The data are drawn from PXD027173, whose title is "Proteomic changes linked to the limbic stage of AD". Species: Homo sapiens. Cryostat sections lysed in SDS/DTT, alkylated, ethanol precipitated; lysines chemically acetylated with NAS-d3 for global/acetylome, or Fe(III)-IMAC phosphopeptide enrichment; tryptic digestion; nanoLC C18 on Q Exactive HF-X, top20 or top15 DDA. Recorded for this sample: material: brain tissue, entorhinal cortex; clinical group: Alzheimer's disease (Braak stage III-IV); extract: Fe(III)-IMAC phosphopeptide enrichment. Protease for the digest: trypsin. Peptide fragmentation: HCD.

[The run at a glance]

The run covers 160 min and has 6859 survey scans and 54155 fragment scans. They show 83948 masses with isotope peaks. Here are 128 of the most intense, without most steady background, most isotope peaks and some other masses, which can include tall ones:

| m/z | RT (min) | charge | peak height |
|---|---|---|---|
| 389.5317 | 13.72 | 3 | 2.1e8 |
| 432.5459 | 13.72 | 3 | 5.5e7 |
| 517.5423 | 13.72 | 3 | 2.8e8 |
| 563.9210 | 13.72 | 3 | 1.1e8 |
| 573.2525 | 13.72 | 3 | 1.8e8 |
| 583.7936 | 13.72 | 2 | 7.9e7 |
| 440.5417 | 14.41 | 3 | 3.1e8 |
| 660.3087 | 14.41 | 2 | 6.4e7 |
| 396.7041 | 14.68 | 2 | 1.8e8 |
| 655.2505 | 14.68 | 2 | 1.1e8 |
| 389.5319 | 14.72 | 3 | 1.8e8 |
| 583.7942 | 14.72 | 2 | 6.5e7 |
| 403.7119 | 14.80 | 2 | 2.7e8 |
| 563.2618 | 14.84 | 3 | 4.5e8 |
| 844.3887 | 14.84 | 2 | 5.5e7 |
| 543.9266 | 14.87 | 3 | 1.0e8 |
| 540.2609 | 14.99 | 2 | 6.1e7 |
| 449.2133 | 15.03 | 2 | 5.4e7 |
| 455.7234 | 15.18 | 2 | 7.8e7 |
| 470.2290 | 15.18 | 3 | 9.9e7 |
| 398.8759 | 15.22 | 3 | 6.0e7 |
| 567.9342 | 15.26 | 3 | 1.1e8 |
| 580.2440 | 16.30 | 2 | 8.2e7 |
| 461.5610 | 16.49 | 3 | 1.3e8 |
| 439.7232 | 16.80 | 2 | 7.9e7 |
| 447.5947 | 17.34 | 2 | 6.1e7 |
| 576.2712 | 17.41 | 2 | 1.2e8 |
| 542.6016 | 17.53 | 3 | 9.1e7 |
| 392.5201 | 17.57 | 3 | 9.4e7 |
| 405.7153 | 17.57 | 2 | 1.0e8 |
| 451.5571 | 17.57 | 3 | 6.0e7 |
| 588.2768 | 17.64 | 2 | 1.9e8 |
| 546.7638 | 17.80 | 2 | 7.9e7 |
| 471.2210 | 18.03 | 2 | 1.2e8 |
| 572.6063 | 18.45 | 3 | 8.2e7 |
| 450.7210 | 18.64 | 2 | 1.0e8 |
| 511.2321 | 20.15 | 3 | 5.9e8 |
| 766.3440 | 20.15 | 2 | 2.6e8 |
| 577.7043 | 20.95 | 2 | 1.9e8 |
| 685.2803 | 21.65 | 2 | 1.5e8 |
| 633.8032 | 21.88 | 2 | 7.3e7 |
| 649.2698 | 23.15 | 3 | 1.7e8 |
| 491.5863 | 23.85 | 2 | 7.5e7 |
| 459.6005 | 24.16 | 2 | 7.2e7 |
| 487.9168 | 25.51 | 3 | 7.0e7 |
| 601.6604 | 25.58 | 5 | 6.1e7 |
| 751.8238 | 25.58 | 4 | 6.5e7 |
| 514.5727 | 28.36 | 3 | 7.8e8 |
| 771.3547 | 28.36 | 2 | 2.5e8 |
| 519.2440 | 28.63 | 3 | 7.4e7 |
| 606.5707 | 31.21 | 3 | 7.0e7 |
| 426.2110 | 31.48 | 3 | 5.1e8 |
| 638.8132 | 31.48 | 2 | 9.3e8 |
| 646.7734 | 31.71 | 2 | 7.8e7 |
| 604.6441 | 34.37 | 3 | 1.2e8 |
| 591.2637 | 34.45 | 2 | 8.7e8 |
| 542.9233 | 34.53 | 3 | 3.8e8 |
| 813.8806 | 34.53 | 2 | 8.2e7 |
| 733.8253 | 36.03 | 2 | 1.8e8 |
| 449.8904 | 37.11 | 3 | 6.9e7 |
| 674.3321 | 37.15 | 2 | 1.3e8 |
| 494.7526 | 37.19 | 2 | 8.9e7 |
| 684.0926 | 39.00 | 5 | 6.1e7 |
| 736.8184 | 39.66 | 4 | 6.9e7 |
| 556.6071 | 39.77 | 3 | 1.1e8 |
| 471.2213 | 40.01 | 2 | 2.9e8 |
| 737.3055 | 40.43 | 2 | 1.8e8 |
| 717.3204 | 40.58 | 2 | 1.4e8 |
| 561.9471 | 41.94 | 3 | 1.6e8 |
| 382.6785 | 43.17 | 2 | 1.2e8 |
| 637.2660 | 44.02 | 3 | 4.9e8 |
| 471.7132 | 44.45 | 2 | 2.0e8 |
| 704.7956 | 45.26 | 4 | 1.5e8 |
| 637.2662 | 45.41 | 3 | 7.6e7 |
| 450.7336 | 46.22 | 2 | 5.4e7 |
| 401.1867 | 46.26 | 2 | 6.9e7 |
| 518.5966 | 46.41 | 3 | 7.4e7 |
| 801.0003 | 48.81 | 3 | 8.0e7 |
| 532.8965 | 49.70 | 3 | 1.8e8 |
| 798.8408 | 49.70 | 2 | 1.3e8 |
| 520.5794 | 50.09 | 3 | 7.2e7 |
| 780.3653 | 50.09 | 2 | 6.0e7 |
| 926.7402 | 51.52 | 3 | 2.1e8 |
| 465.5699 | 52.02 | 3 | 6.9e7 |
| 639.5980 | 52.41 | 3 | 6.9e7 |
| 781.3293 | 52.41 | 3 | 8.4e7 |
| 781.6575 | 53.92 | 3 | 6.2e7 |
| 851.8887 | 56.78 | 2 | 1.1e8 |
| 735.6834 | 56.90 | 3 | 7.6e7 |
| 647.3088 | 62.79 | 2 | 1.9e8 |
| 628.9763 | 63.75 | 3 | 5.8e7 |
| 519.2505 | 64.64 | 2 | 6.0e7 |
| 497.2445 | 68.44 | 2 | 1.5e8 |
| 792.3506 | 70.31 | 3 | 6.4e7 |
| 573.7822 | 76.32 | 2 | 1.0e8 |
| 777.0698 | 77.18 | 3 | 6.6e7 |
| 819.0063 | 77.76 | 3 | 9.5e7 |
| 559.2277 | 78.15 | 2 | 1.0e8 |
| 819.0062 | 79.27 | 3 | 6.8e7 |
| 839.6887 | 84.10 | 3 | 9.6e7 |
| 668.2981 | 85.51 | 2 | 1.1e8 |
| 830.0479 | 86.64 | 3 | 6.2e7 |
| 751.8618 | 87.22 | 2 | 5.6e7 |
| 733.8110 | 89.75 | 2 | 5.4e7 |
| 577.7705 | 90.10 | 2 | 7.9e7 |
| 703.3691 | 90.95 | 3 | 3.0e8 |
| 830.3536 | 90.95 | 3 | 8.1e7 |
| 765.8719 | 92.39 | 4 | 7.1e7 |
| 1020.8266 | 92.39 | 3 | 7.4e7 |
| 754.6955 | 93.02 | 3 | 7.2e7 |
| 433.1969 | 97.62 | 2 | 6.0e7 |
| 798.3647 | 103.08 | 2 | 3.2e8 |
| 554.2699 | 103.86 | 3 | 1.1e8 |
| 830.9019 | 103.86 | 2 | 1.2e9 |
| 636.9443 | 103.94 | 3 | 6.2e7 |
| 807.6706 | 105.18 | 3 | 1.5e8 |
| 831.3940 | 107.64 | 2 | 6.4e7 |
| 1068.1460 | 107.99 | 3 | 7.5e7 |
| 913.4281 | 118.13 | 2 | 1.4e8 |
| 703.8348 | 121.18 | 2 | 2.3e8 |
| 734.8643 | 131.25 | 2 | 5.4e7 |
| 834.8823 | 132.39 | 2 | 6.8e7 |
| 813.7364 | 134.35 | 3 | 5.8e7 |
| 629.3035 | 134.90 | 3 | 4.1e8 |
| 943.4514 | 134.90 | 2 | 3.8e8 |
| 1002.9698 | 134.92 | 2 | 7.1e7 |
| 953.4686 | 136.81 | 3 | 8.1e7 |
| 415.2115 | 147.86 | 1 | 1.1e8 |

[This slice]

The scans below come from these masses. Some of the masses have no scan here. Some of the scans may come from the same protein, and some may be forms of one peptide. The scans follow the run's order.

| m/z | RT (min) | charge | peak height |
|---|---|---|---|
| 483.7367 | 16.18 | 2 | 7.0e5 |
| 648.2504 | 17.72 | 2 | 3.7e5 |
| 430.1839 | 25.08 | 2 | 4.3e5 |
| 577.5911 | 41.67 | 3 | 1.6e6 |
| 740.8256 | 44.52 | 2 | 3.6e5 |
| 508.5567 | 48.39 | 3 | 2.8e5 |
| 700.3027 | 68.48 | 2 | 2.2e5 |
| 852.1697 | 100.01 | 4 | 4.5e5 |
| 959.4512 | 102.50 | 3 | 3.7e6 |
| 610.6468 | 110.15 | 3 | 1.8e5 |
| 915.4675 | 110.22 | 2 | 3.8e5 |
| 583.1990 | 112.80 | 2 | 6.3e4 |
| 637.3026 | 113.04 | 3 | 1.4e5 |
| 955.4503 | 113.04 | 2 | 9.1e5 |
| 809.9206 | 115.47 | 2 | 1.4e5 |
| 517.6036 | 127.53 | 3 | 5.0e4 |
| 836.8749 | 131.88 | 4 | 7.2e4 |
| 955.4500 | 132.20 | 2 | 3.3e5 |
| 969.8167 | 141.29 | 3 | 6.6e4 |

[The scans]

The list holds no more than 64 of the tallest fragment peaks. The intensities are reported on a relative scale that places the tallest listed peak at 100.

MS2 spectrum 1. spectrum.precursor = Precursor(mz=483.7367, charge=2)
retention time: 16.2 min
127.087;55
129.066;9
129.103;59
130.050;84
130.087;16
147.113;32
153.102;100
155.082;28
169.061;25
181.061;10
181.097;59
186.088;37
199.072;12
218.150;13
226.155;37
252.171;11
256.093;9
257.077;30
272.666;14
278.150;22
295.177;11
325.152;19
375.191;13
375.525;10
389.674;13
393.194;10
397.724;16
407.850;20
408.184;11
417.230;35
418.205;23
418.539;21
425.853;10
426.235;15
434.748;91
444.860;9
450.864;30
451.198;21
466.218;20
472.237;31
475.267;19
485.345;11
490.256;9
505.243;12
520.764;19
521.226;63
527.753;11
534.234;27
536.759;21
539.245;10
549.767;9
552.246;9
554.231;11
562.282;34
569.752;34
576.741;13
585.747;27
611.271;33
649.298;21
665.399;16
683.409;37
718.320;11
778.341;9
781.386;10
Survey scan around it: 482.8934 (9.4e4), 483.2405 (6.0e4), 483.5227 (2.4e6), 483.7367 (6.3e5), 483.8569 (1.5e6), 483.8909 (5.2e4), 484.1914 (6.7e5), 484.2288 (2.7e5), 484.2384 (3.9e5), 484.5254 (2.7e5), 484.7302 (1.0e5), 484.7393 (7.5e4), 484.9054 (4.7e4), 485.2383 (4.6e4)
Ions assigned:
ion	m/z
y1	147.113
y4	485.345
y6	781.386
b2	186.088
y1-18	129.103
y1-17	130.087
y6-98	683.409
b2-17	169.061
parent-98(2+)	434.748
Call: GQES(ph)PLKK, 90%

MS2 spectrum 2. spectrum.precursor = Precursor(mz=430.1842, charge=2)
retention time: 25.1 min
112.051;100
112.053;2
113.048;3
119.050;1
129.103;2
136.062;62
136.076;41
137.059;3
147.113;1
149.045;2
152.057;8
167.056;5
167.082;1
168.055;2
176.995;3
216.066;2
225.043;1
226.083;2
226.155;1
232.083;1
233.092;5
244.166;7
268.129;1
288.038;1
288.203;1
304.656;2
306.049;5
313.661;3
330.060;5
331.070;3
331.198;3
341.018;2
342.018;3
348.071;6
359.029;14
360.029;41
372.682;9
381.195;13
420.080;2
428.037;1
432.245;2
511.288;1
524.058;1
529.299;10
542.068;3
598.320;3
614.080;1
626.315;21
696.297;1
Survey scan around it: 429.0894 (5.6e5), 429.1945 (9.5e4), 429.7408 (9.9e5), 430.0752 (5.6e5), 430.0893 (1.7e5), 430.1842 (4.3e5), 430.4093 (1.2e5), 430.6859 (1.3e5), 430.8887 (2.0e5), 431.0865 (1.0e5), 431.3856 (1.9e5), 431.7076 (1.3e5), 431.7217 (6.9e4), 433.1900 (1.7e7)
Ions assigned:
ion	m/z
y1	147.113
y2	244.166
y3	331.198
y4	432.245
y5	529.299
y6	696.297
b2	331.070
y1-18	129.103
y2-18	226.155
y5-18	511.288
y6-98	598.320
b2-98	233.092
parent-98(2+)	381.195
Imm-Y	136.076
Call: YS(ph)PTSPK, 99%

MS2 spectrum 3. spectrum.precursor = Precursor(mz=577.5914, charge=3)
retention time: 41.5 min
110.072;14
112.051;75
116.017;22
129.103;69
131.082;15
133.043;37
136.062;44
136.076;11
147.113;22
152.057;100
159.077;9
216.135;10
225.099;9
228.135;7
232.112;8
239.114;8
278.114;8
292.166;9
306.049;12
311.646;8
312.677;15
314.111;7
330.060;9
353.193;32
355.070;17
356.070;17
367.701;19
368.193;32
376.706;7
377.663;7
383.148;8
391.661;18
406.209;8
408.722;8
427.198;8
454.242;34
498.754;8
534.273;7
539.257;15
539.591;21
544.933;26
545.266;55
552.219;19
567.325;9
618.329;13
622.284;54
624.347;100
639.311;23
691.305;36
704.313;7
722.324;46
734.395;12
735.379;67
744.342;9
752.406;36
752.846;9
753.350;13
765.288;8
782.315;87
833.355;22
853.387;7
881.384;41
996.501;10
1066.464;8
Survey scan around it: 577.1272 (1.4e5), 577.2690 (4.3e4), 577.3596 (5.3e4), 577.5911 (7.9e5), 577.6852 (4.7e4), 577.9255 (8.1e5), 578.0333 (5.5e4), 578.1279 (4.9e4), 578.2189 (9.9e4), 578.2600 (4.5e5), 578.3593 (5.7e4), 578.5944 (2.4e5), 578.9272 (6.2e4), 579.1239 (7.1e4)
Ions assigned:
ion	m/z
y1	147.113
y2	314.111
y4	552.219
y6	722.324
b2	292.166
b3	406.209
b5	622.284
b5(2+)	311.646
b6	782.315
b6(2+)	391.661
b7	881.384
b9	1066.464
y1-18	129.103
y2-98	216.135
y3-98	353.193
y4-98	454.242
y5-98	567.325
y6-98	624.347
y6-18	704.313
y6-98(2+)	312.677
y7-98	752.406
y7-17	833.355
y7-98(2+)	376.706
y13-98(2+)	752.846
b6-17	765.288
b6-17(2+)	383.148
a7	853.387
parent-98(3+)	544.933
int. VQ	228.135
int. TH	239.114
int. YN	278.114
Imm-H	110.072
Imm-C(cam)	133.043
Imm-Y	136.076
y13-98(2+)+i	753.350
Call: KYNTDC(cam)VQGLTHS(ph)K, 98%

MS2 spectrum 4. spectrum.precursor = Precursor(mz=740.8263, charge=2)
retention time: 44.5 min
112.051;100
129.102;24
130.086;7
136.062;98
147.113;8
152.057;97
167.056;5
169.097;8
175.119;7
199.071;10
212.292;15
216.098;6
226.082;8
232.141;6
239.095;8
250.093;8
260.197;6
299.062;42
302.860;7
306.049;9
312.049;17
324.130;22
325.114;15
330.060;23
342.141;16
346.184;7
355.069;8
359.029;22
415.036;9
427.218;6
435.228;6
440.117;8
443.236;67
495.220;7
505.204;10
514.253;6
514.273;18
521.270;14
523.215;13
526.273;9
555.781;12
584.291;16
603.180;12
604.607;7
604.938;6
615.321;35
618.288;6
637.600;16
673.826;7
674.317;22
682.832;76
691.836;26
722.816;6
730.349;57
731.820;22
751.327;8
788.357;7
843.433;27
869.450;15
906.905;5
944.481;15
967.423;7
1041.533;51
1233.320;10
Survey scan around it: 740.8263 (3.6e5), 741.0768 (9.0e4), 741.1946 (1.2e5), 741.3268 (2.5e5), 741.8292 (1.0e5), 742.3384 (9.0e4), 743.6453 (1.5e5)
Ions assigned:
ion	m/z
y1	175.119
y2	232.141
y3	346.184
y4	443.236
y5	514.273
y6	615.321
y7	730.349
y8	843.433
y9	944.481
y10	1041.533
y10(2+)	521.270
b2	216.098
b4	440.117
y11-98(2+)	555.781
y12-98(2+)	584.291
b2-17	199.071
b4-98	342.141
parent-98(2+)	691.836
parent-18(2+)	731.820
int. PTLD	427.218
Call: QSGS(ph)PTLDTAPNGR, 99%

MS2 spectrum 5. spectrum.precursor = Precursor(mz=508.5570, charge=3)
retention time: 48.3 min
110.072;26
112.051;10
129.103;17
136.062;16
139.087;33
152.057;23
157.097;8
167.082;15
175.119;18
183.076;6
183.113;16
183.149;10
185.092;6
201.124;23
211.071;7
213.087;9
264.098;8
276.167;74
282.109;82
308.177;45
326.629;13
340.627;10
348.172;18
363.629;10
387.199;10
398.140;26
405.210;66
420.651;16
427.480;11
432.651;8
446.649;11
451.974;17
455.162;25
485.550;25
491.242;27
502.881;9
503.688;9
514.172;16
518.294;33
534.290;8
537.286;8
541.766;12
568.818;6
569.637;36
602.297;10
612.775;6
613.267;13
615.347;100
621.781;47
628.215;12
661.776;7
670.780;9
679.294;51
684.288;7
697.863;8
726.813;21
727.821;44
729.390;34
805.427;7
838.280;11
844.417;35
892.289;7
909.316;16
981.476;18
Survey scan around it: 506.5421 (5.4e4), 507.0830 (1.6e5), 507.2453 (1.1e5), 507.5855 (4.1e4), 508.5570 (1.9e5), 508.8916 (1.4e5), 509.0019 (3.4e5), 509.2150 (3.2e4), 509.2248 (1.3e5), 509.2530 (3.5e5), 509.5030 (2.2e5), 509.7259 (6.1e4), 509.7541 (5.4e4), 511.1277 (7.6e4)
Ions assigned:
ion	m/z
y1	175.119
y2	276.167
y3	405.210
y4	518.294
y5	615.347
y5(2+)	308.177
y6	729.390
y7	844.417
y8	981.476
y8(2+)	491.242
y9(2+)	541.766
y10(2+)	621.781
y11(2+)	679.294
y12(2+)	727.821
y12(3+)	485.550
b2	167.082
b3	282.109
b6(2+)	340.627
b7(2+)	398.140
b8	909.316
b8(2+)	455.162
b9(2+)	503.688
y3-18	387.199
y10-18(2+)	612.775
y10-17(2+)	613.267
y11-17(2+)	670.780
b3-18	264.098
b8-17	892.289
b8-17(2+)	446.649
a2	139.087
parent-17(3+)	502.881
int. PD-28	185.092
int. PD	213.087
int. DC(cam)TH	514.172
Imm-H	110.072
Call: S(-h2o)PDC(cam)THDNPLETR, 90%

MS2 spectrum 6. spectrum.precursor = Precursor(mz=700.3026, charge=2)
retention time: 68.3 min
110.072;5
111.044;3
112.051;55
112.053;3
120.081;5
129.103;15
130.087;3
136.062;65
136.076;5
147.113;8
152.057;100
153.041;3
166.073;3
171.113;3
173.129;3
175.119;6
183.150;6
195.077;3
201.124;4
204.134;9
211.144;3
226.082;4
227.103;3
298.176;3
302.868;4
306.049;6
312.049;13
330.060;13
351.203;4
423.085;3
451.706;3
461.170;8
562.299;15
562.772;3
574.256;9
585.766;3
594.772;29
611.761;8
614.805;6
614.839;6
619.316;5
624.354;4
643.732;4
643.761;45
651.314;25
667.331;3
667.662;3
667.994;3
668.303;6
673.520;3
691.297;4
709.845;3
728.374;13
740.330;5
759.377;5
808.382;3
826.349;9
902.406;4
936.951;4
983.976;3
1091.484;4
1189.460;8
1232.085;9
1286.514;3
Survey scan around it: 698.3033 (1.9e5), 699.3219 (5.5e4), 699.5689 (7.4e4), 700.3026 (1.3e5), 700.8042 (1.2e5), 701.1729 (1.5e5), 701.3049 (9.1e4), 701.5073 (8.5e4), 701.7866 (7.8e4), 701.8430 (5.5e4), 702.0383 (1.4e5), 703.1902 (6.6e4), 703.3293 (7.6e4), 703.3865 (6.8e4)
Ions assigned:
ion	m/z
y1	147.113
y2	204.134
y3	351.203
y5	562.299
y7	826.349
y10	1189.460
y11	1286.514
y11(2+)	643.761
b2	211.144
b3	298.176
b5	574.256
y1-18	129.103
y1-17	130.087
y7-98	728.374
y10-98	1091.484
y11-98(2+)	594.772
y11-64(2+)	611.761
b7-98	740.330
a2	183.150
parent-98(2+)	651.314
parent-64(2+)	668.303
parent-18(2+)	691.297
int. PSEM(ox)	461.170
Imm-F	120.081
Call: IPSEM(ox)PS(ph)PNFGK, 99%

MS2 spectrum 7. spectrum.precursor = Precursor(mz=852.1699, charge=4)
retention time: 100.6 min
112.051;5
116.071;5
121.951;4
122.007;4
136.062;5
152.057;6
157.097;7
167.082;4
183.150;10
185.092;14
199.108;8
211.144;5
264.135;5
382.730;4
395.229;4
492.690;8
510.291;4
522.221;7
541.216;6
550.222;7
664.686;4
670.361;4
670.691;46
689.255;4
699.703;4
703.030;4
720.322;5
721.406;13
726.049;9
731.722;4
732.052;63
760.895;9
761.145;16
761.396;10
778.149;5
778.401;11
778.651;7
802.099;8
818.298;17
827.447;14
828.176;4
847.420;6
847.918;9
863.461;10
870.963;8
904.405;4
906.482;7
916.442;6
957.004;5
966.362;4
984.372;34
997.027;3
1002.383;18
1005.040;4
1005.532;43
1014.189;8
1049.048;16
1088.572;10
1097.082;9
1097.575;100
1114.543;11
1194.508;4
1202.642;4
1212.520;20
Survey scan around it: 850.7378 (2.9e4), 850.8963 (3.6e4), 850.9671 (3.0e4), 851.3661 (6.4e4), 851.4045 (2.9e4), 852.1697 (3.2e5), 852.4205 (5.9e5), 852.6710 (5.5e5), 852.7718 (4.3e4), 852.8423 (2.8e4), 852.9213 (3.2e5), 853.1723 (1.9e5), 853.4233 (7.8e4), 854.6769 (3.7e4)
Ions assigned: nothing assigned
Call: unidentified

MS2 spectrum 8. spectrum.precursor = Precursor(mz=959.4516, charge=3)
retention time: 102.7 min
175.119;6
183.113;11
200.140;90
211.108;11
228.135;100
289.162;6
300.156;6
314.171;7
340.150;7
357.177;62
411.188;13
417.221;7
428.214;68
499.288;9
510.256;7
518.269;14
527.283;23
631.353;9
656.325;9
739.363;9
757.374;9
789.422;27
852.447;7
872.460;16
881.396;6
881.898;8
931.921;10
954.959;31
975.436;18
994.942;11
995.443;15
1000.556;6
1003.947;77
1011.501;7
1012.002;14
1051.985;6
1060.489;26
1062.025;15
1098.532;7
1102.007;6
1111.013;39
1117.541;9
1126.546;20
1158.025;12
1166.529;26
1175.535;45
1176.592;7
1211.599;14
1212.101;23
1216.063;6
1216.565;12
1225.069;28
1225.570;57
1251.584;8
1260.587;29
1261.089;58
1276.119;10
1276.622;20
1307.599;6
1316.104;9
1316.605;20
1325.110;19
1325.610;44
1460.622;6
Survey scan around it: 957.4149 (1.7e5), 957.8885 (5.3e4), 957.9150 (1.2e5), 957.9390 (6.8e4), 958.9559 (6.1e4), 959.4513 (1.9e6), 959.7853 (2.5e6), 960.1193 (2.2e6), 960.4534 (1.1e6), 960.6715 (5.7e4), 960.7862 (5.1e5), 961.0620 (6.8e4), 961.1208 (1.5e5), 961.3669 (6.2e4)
Ions assigned:
ion	m/z
y1	175.119
y2	289.162
y3	417.221
y4	518.269
y5	631.353
y7	789.422
y9	1098.532
y12	1460.622
y15(2+)	881.396
y16(2+)	931.921
y17(2+)	975.436
y18(2+)	1003.947
y19(2+)	1060.489
y20(2+)	1111.013
y21(2+)	1175.535
y22(2+)	1225.069
y23(2+)	1260.587
y24(2+)	1325.110
b2	228.135
b3	357.177
b4	428.214
b5	527.283
b6	656.325
b7	757.374
y8-98	872.460
y9-98	1000.556
y18-98(2+)	954.959
y18-18(2+)	994.942
y18-17(2+)	995.443
y19-98(2+)	1011.501
y19-17(2+)	1051.985
y20-98(2+)	1062.025
y20-18(2+)	1102.007
y21-98(2+)	1126.546
y21-18(2+)	1166.529
y22-18(2+)	1216.063
y22-17(2+)	1216.565
y23-98(2+)	1211.599
y23-18(2+)	1251.584
y24-98(2+)	1276.119
y24-18(2+)	1316.104
y24-17(2+)	1316.605
b2-17	211.108
b3-17	340.150
b4-17	411.188
b5-17	510.256
b7-18	739.363
b8-18	852.447
a2	200.140
a5	499.288
int. EAV	300.156
int. LEA	314.171
y15(2+)+i	881.898
y19-98(2+)+i	1012.002
y23-98(2+)+i	1212.101
y22(2+)+i	1225.570
y23(2+)+i	1261.089
y24-98(2+)+i	1276.622
y24(2+)+i	1325.610
Call: NLEAVETLGSTSTIC(cam)SDKT(ph)GTLTQNR, 95%

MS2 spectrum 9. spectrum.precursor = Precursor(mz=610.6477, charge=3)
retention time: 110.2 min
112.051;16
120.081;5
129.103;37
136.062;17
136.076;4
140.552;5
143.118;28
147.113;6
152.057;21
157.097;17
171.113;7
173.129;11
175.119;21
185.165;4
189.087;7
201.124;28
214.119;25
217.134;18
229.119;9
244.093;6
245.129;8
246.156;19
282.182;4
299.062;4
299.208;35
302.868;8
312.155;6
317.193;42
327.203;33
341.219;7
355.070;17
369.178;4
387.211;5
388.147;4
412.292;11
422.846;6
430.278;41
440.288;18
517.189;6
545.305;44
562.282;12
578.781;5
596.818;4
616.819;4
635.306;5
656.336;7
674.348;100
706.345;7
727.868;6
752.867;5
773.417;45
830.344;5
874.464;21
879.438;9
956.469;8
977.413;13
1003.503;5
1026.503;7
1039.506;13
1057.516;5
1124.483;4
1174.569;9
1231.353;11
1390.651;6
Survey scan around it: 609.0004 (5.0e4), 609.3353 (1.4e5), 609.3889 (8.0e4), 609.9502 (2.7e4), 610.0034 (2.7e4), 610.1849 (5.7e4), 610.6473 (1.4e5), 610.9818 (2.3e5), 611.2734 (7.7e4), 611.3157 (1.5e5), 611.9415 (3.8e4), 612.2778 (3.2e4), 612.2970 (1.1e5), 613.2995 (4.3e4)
Ions assigned:
ion	m/z
y1	175.119
y2	246.156
y3	317.193
y4	430.278
y5	545.305
y6	674.348
y7	773.417
y7(2+)	387.211
y8	874.464
y9	1003.503
y11	1174.569
y13	1390.651
b2	157.097
b3	214.119
b4	327.203
b5	440.288
b10	956.469
b11	1057.516
y6-18	656.336
y11-18(2+)	578.781
b11-18	1039.506
a2	129.103
a4	299.208
a5	412.292
int. GI-28	143.118
int. GI	171.113
int. IS-28	173.129
int. IS	201.124
int. VE	229.119
int. NE	244.093
int. SEGN	388.147
Call: GVGIISEGNETVEDIAAR, 99%

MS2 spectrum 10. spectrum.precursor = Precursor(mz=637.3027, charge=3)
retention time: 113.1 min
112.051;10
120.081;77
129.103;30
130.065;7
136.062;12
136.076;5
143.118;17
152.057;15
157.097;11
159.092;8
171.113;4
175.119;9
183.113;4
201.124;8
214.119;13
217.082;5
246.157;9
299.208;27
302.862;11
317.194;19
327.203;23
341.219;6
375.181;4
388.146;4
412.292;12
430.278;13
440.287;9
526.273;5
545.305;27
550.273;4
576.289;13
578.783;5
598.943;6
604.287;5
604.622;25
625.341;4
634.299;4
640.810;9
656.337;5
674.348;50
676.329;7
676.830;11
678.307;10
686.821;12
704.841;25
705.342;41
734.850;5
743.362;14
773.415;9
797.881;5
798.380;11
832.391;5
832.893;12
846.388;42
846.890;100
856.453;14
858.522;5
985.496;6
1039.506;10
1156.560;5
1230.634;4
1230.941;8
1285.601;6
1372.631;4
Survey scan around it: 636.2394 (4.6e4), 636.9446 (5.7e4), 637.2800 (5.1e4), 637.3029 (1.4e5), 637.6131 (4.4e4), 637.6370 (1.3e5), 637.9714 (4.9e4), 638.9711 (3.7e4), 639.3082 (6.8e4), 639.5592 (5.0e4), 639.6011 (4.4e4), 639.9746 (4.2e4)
Relative to scan 9, this peptide measures about 79.97 Da heavier. Recurring here: that scan's b5, y1, y2, y3, y4, y5, y6 and y7.
Ions assigned:
ion	m/z
y1	175.119
y2	246.157
y3	317.194
y4	430.278
y5	545.305
y6	674.348
y7	773.415
b2	157.097
b3	214.119
b4	327.203
b5	440.287
y6-18	656.337
y8-98	856.453
y9-98	985.496
y10-98(2+)	550.273
y11-98	1156.560
y11-98(2+)	578.783
y12-98	1285.601
y13-98	1372.631
y13-98(2+)	686.821
y14-98(2+)	743.362
b11-98	1039.506
a2	129.103
a4	299.208
a5	412.292
int. SEGN	388.146
Call: GVGIISEGNET(ph)VEDIAAR, 99%

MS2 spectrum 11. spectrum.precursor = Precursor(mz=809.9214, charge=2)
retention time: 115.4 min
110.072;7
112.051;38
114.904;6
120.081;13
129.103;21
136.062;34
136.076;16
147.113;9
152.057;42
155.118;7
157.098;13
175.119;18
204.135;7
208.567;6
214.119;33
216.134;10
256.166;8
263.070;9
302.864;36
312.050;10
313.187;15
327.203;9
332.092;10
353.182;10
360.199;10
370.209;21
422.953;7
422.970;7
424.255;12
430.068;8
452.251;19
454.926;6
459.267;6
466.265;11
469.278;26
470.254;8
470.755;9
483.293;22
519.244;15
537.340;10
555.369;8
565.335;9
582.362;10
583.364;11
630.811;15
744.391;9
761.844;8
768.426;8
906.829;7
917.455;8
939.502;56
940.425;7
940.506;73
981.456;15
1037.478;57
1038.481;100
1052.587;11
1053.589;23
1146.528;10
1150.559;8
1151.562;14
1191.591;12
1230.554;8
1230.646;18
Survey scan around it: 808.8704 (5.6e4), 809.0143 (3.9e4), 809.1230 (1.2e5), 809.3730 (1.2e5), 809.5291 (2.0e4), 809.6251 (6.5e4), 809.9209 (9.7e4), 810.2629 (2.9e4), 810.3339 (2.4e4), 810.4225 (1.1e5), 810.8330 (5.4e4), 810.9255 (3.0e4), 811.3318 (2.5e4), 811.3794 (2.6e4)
Ions assigned:
ion	m/z
y1	175.119
y3	360.199
y4	459.267
y9	940.425
y10	1037.478
y10(2+)	519.244
y11	1150.559
b2	157.098
b3	256.166
b4	370.209
b5	469.278
b6	582.362
y10-98	939.502
y10-98(2+)	470.254
y11-98	1052.587
b4-17	353.182
b5-17	452.251
b6-17	565.335
a2	129.103
int. VVN	313.187
int. NVL	327.203
int. NVLP	424.255
y10-98(2+)+i	470.755
Call: GVVNVLPGSGS(ph)LVGQR, 65%; GVVNVLPGS(ph)GSLVGQR, 35%

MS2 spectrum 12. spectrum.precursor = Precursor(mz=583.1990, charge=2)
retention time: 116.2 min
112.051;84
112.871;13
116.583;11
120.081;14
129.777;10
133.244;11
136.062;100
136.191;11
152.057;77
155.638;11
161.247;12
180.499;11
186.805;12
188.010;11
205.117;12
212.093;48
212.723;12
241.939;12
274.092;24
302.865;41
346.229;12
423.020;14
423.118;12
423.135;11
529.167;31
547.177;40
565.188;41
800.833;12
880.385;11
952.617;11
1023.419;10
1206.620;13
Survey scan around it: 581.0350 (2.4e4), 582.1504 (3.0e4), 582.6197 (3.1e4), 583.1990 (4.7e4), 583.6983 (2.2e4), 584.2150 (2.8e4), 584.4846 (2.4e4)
Ions assigned: nothing assigned
Call: LYDGQC(cam)ENS(ph), 40%; LY(ph)DGQC(cam)ENS, 20%

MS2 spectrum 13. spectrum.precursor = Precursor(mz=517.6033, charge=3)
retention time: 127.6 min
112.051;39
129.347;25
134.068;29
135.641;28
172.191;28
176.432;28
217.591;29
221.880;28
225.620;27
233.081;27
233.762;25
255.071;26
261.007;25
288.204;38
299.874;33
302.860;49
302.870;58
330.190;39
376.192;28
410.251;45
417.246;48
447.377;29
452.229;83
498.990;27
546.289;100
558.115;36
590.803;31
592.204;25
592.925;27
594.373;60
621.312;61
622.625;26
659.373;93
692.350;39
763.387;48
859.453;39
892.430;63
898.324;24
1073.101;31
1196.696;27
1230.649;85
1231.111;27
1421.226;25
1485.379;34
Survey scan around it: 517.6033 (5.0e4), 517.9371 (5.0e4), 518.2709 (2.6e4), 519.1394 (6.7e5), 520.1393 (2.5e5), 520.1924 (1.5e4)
Ions assigned:
ion	m/z
y2	288.204
y3	417.246
y4	546.289
y5	659.373
y5(2+)	330.190
y7	859.453
b5	621.312
b6	692.350
b7	763.387
b8	892.430
b4-98	410.251
b6-98	594.373
Call: RAS(ph)LLAAELEELR, 99%

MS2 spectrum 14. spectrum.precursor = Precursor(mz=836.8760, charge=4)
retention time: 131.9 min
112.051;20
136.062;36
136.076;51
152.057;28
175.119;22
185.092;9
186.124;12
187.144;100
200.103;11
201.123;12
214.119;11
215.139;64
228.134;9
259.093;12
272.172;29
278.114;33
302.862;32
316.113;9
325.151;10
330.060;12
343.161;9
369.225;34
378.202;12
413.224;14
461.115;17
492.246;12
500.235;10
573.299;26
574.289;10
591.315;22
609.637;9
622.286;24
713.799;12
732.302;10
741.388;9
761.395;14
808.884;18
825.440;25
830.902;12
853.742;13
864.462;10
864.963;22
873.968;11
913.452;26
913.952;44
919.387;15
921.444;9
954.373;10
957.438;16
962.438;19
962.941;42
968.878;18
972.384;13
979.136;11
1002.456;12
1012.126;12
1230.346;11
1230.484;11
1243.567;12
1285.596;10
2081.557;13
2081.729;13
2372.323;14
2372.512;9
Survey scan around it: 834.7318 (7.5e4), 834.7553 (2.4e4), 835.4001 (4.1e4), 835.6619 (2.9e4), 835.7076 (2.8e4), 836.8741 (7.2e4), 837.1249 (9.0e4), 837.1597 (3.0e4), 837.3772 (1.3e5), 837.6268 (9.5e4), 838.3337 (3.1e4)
Ions assigned:
ion	m/z
y1	175.119
y7	825.440
y7(2+)	413.224
y11	1243.567
y11(2+)	622.286
y16(2+)	962.438
b2	215.139
b3	378.202
b4	492.246
b5	591.315
y16-98(2+)	913.452
b5-18	573.299
b5-17	574.289
a2	187.144
int. EDA	316.113
int. NVE-18	325.151
int. NVE	343.161
Imm-Y	136.076
y16-98(2+)+i	913.952
y16(2+)+i	962.941
Call: TLYNVEEEEDAQPIRFS(ph)PPGS(ph)PSMVVHR, 90%

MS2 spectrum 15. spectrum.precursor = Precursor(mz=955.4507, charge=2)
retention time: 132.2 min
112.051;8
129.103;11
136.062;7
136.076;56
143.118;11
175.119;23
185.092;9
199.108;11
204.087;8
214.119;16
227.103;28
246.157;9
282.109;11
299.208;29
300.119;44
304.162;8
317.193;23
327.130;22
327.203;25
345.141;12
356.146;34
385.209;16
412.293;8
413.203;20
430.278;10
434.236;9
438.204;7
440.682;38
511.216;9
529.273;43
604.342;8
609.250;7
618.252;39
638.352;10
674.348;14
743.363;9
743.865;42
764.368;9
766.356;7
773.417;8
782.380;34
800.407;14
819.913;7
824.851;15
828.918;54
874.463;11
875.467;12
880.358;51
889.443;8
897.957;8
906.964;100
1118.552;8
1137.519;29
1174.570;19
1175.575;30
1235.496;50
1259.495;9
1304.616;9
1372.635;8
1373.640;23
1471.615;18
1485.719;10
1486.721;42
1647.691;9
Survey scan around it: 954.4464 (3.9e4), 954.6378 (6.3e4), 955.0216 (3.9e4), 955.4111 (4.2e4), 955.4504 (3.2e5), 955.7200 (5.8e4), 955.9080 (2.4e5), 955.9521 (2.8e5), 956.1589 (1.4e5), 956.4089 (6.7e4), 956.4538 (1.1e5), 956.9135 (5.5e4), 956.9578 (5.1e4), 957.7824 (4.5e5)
The same neutral mass as scan 10, in a different charge state, but 19 min later. A modification may sit on another residue here, which would move the fragments between the two sites. Shared peaks include scan 10's b3, b4, y1, y2, y3, y4, y6 and y7.
Ions assigned:
ion	m/z
y1	175.119
y2	246.157
y3	317.193
y4	430.278
y6	674.348
y7	773.417
y8	874.463
y11	1174.570
b3	214.119
b4	327.203
y13-98	1372.635
y14-98	1485.719
y14-98(2+)	743.363
b7-98	638.352
a2	129.103
a4	299.208
y8+i	875.467
Call: GVGIIS(ph)EGNETVEDIAAR, 99%

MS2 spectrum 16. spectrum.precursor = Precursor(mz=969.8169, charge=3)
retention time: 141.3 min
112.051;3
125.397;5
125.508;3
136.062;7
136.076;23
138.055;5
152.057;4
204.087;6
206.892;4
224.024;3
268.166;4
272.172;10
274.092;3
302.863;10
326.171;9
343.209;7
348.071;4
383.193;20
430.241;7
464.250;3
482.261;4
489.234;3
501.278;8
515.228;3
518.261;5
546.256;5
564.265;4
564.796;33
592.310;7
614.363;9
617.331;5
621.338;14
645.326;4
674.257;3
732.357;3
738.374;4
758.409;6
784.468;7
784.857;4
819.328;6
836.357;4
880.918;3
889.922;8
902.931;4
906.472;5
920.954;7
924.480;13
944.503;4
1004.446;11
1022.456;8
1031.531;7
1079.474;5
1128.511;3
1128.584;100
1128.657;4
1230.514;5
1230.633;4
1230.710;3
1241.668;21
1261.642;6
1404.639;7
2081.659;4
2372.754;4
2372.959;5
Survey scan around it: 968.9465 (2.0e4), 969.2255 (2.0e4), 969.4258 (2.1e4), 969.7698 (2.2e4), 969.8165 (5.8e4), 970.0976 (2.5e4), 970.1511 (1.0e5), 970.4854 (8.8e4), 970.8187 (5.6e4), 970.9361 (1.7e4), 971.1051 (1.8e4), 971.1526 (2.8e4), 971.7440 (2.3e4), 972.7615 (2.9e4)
Ions assigned:
ion	m/z
y2	272.172
y3	343.209
y4	430.241
y5	501.278
y6	614.363
y8	784.468
y9	944.503
y10	1031.531
y11	1128.584
y11(2+)	564.796
y12	1241.668
y12(2+)	621.338
b7	836.357
b9	1022.456
b10	1079.474
b13	1404.639
y17-17(2+)	906.472
b7-98	738.374
b7-17	819.328
b9-98	924.480
b9-18	1004.446
int. GPI	268.166
int. PID	326.171
int. GPID	383.193
int. PIDY	489.234
int. PSC(cam)GI	515.228
Imm-Y	136.076
Call: QLANS(ph)LESVGPIDYVLPSC(cam)GIIASAPR, 99%

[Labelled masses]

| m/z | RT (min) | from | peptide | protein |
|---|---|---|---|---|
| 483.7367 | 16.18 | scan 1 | GQES(ph)PLKK | INPP5F |
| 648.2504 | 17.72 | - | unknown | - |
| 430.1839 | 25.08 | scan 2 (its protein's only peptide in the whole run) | YS(ph)PTSPK | POLR2A (rests on one peptide) |
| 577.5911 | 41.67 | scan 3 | KYNTDC(cam)VQGLTHS(ph)K | ATP1A3 |
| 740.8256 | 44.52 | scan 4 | QSGS(ph)PTLDTAPNGR | SLC6A15 |
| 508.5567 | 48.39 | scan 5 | S(-h2o)PDC(cam)THDNPLETR | ATP1A3 |
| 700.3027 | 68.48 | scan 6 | IPSEM(ox)PS(ph)PNFGK | SLC6A15 |
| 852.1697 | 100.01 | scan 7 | unknown | - |
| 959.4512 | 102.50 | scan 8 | NLEAVETLGSTSTIC(cam)SDKT(ph)GTLTQNR | ATP1A3 (or a close relative) |
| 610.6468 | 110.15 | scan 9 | GVGIISEGNETVEDIAAR | ATP1A3 (or a close relative) |
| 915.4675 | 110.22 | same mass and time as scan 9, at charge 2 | GVGIISEGNETVEDIAAR | ATP1A3 (or a close relative) |
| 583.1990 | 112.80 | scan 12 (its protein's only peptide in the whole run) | LYDGQC(cam)ENS(ph) (only a guess) | SPINK8, if the peptide is right (rests on one peptide) |
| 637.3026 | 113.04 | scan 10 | GVGIISEGNET(ph)VEDIAAR | ATP1A3 (or a close relative) |
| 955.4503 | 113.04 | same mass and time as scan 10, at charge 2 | GVGIISEGNET(ph)VEDIAAR | ATP1A3 (or a close relative) |
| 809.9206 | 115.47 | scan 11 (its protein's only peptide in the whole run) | GVVNVLPGSGS(ph)LVGQR (site uncertain) | ALDH1L1 (rests on one peptide) |
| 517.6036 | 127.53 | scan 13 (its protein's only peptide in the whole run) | RAS(ph)LLAAELEELR | MYH7B (rests on one peptide) |
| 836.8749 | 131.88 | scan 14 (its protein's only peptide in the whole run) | TLYNVEEEEDAQPIRFS(ph)PPGS(ph)PSMVVHR | GRM1 (rests on one peptide) |
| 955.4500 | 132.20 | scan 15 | GVGIIS(ph)EGNETVEDIAAR | ATP1A3 (or a close relative) |
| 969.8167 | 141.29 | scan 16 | QLANS(ph)LESVGPIDYVLPSC(cam)GIIASAPR | INPP5F |

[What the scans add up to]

- Scans 1 and 16: 2 peptides of Phosphatidylinositide phosphatase SAC2 (INPP5F, Q9Y2H2). These scans cover residues 874-900 and 932-939 of its 1132 residues.
- Scans 3, 5, 8, 9, 10 and 15: 4 peptides of Sodium/potassium-transporting ATPase subunit alpha-3 (ATP1A3, P13637). These scans cover residues 44-57, 218-230, 350-375 and 620-637 of its 1013 residues. 2 of the peptides could also come from a close relative.
- Scans 4 and 6: 2 peptides of Sodium-dependent neutral amino acid transporter B(0)AT2 (SLC6A15, Q9H2J7). These scans cover residues 681-692 and 698-711 of its 730 residues.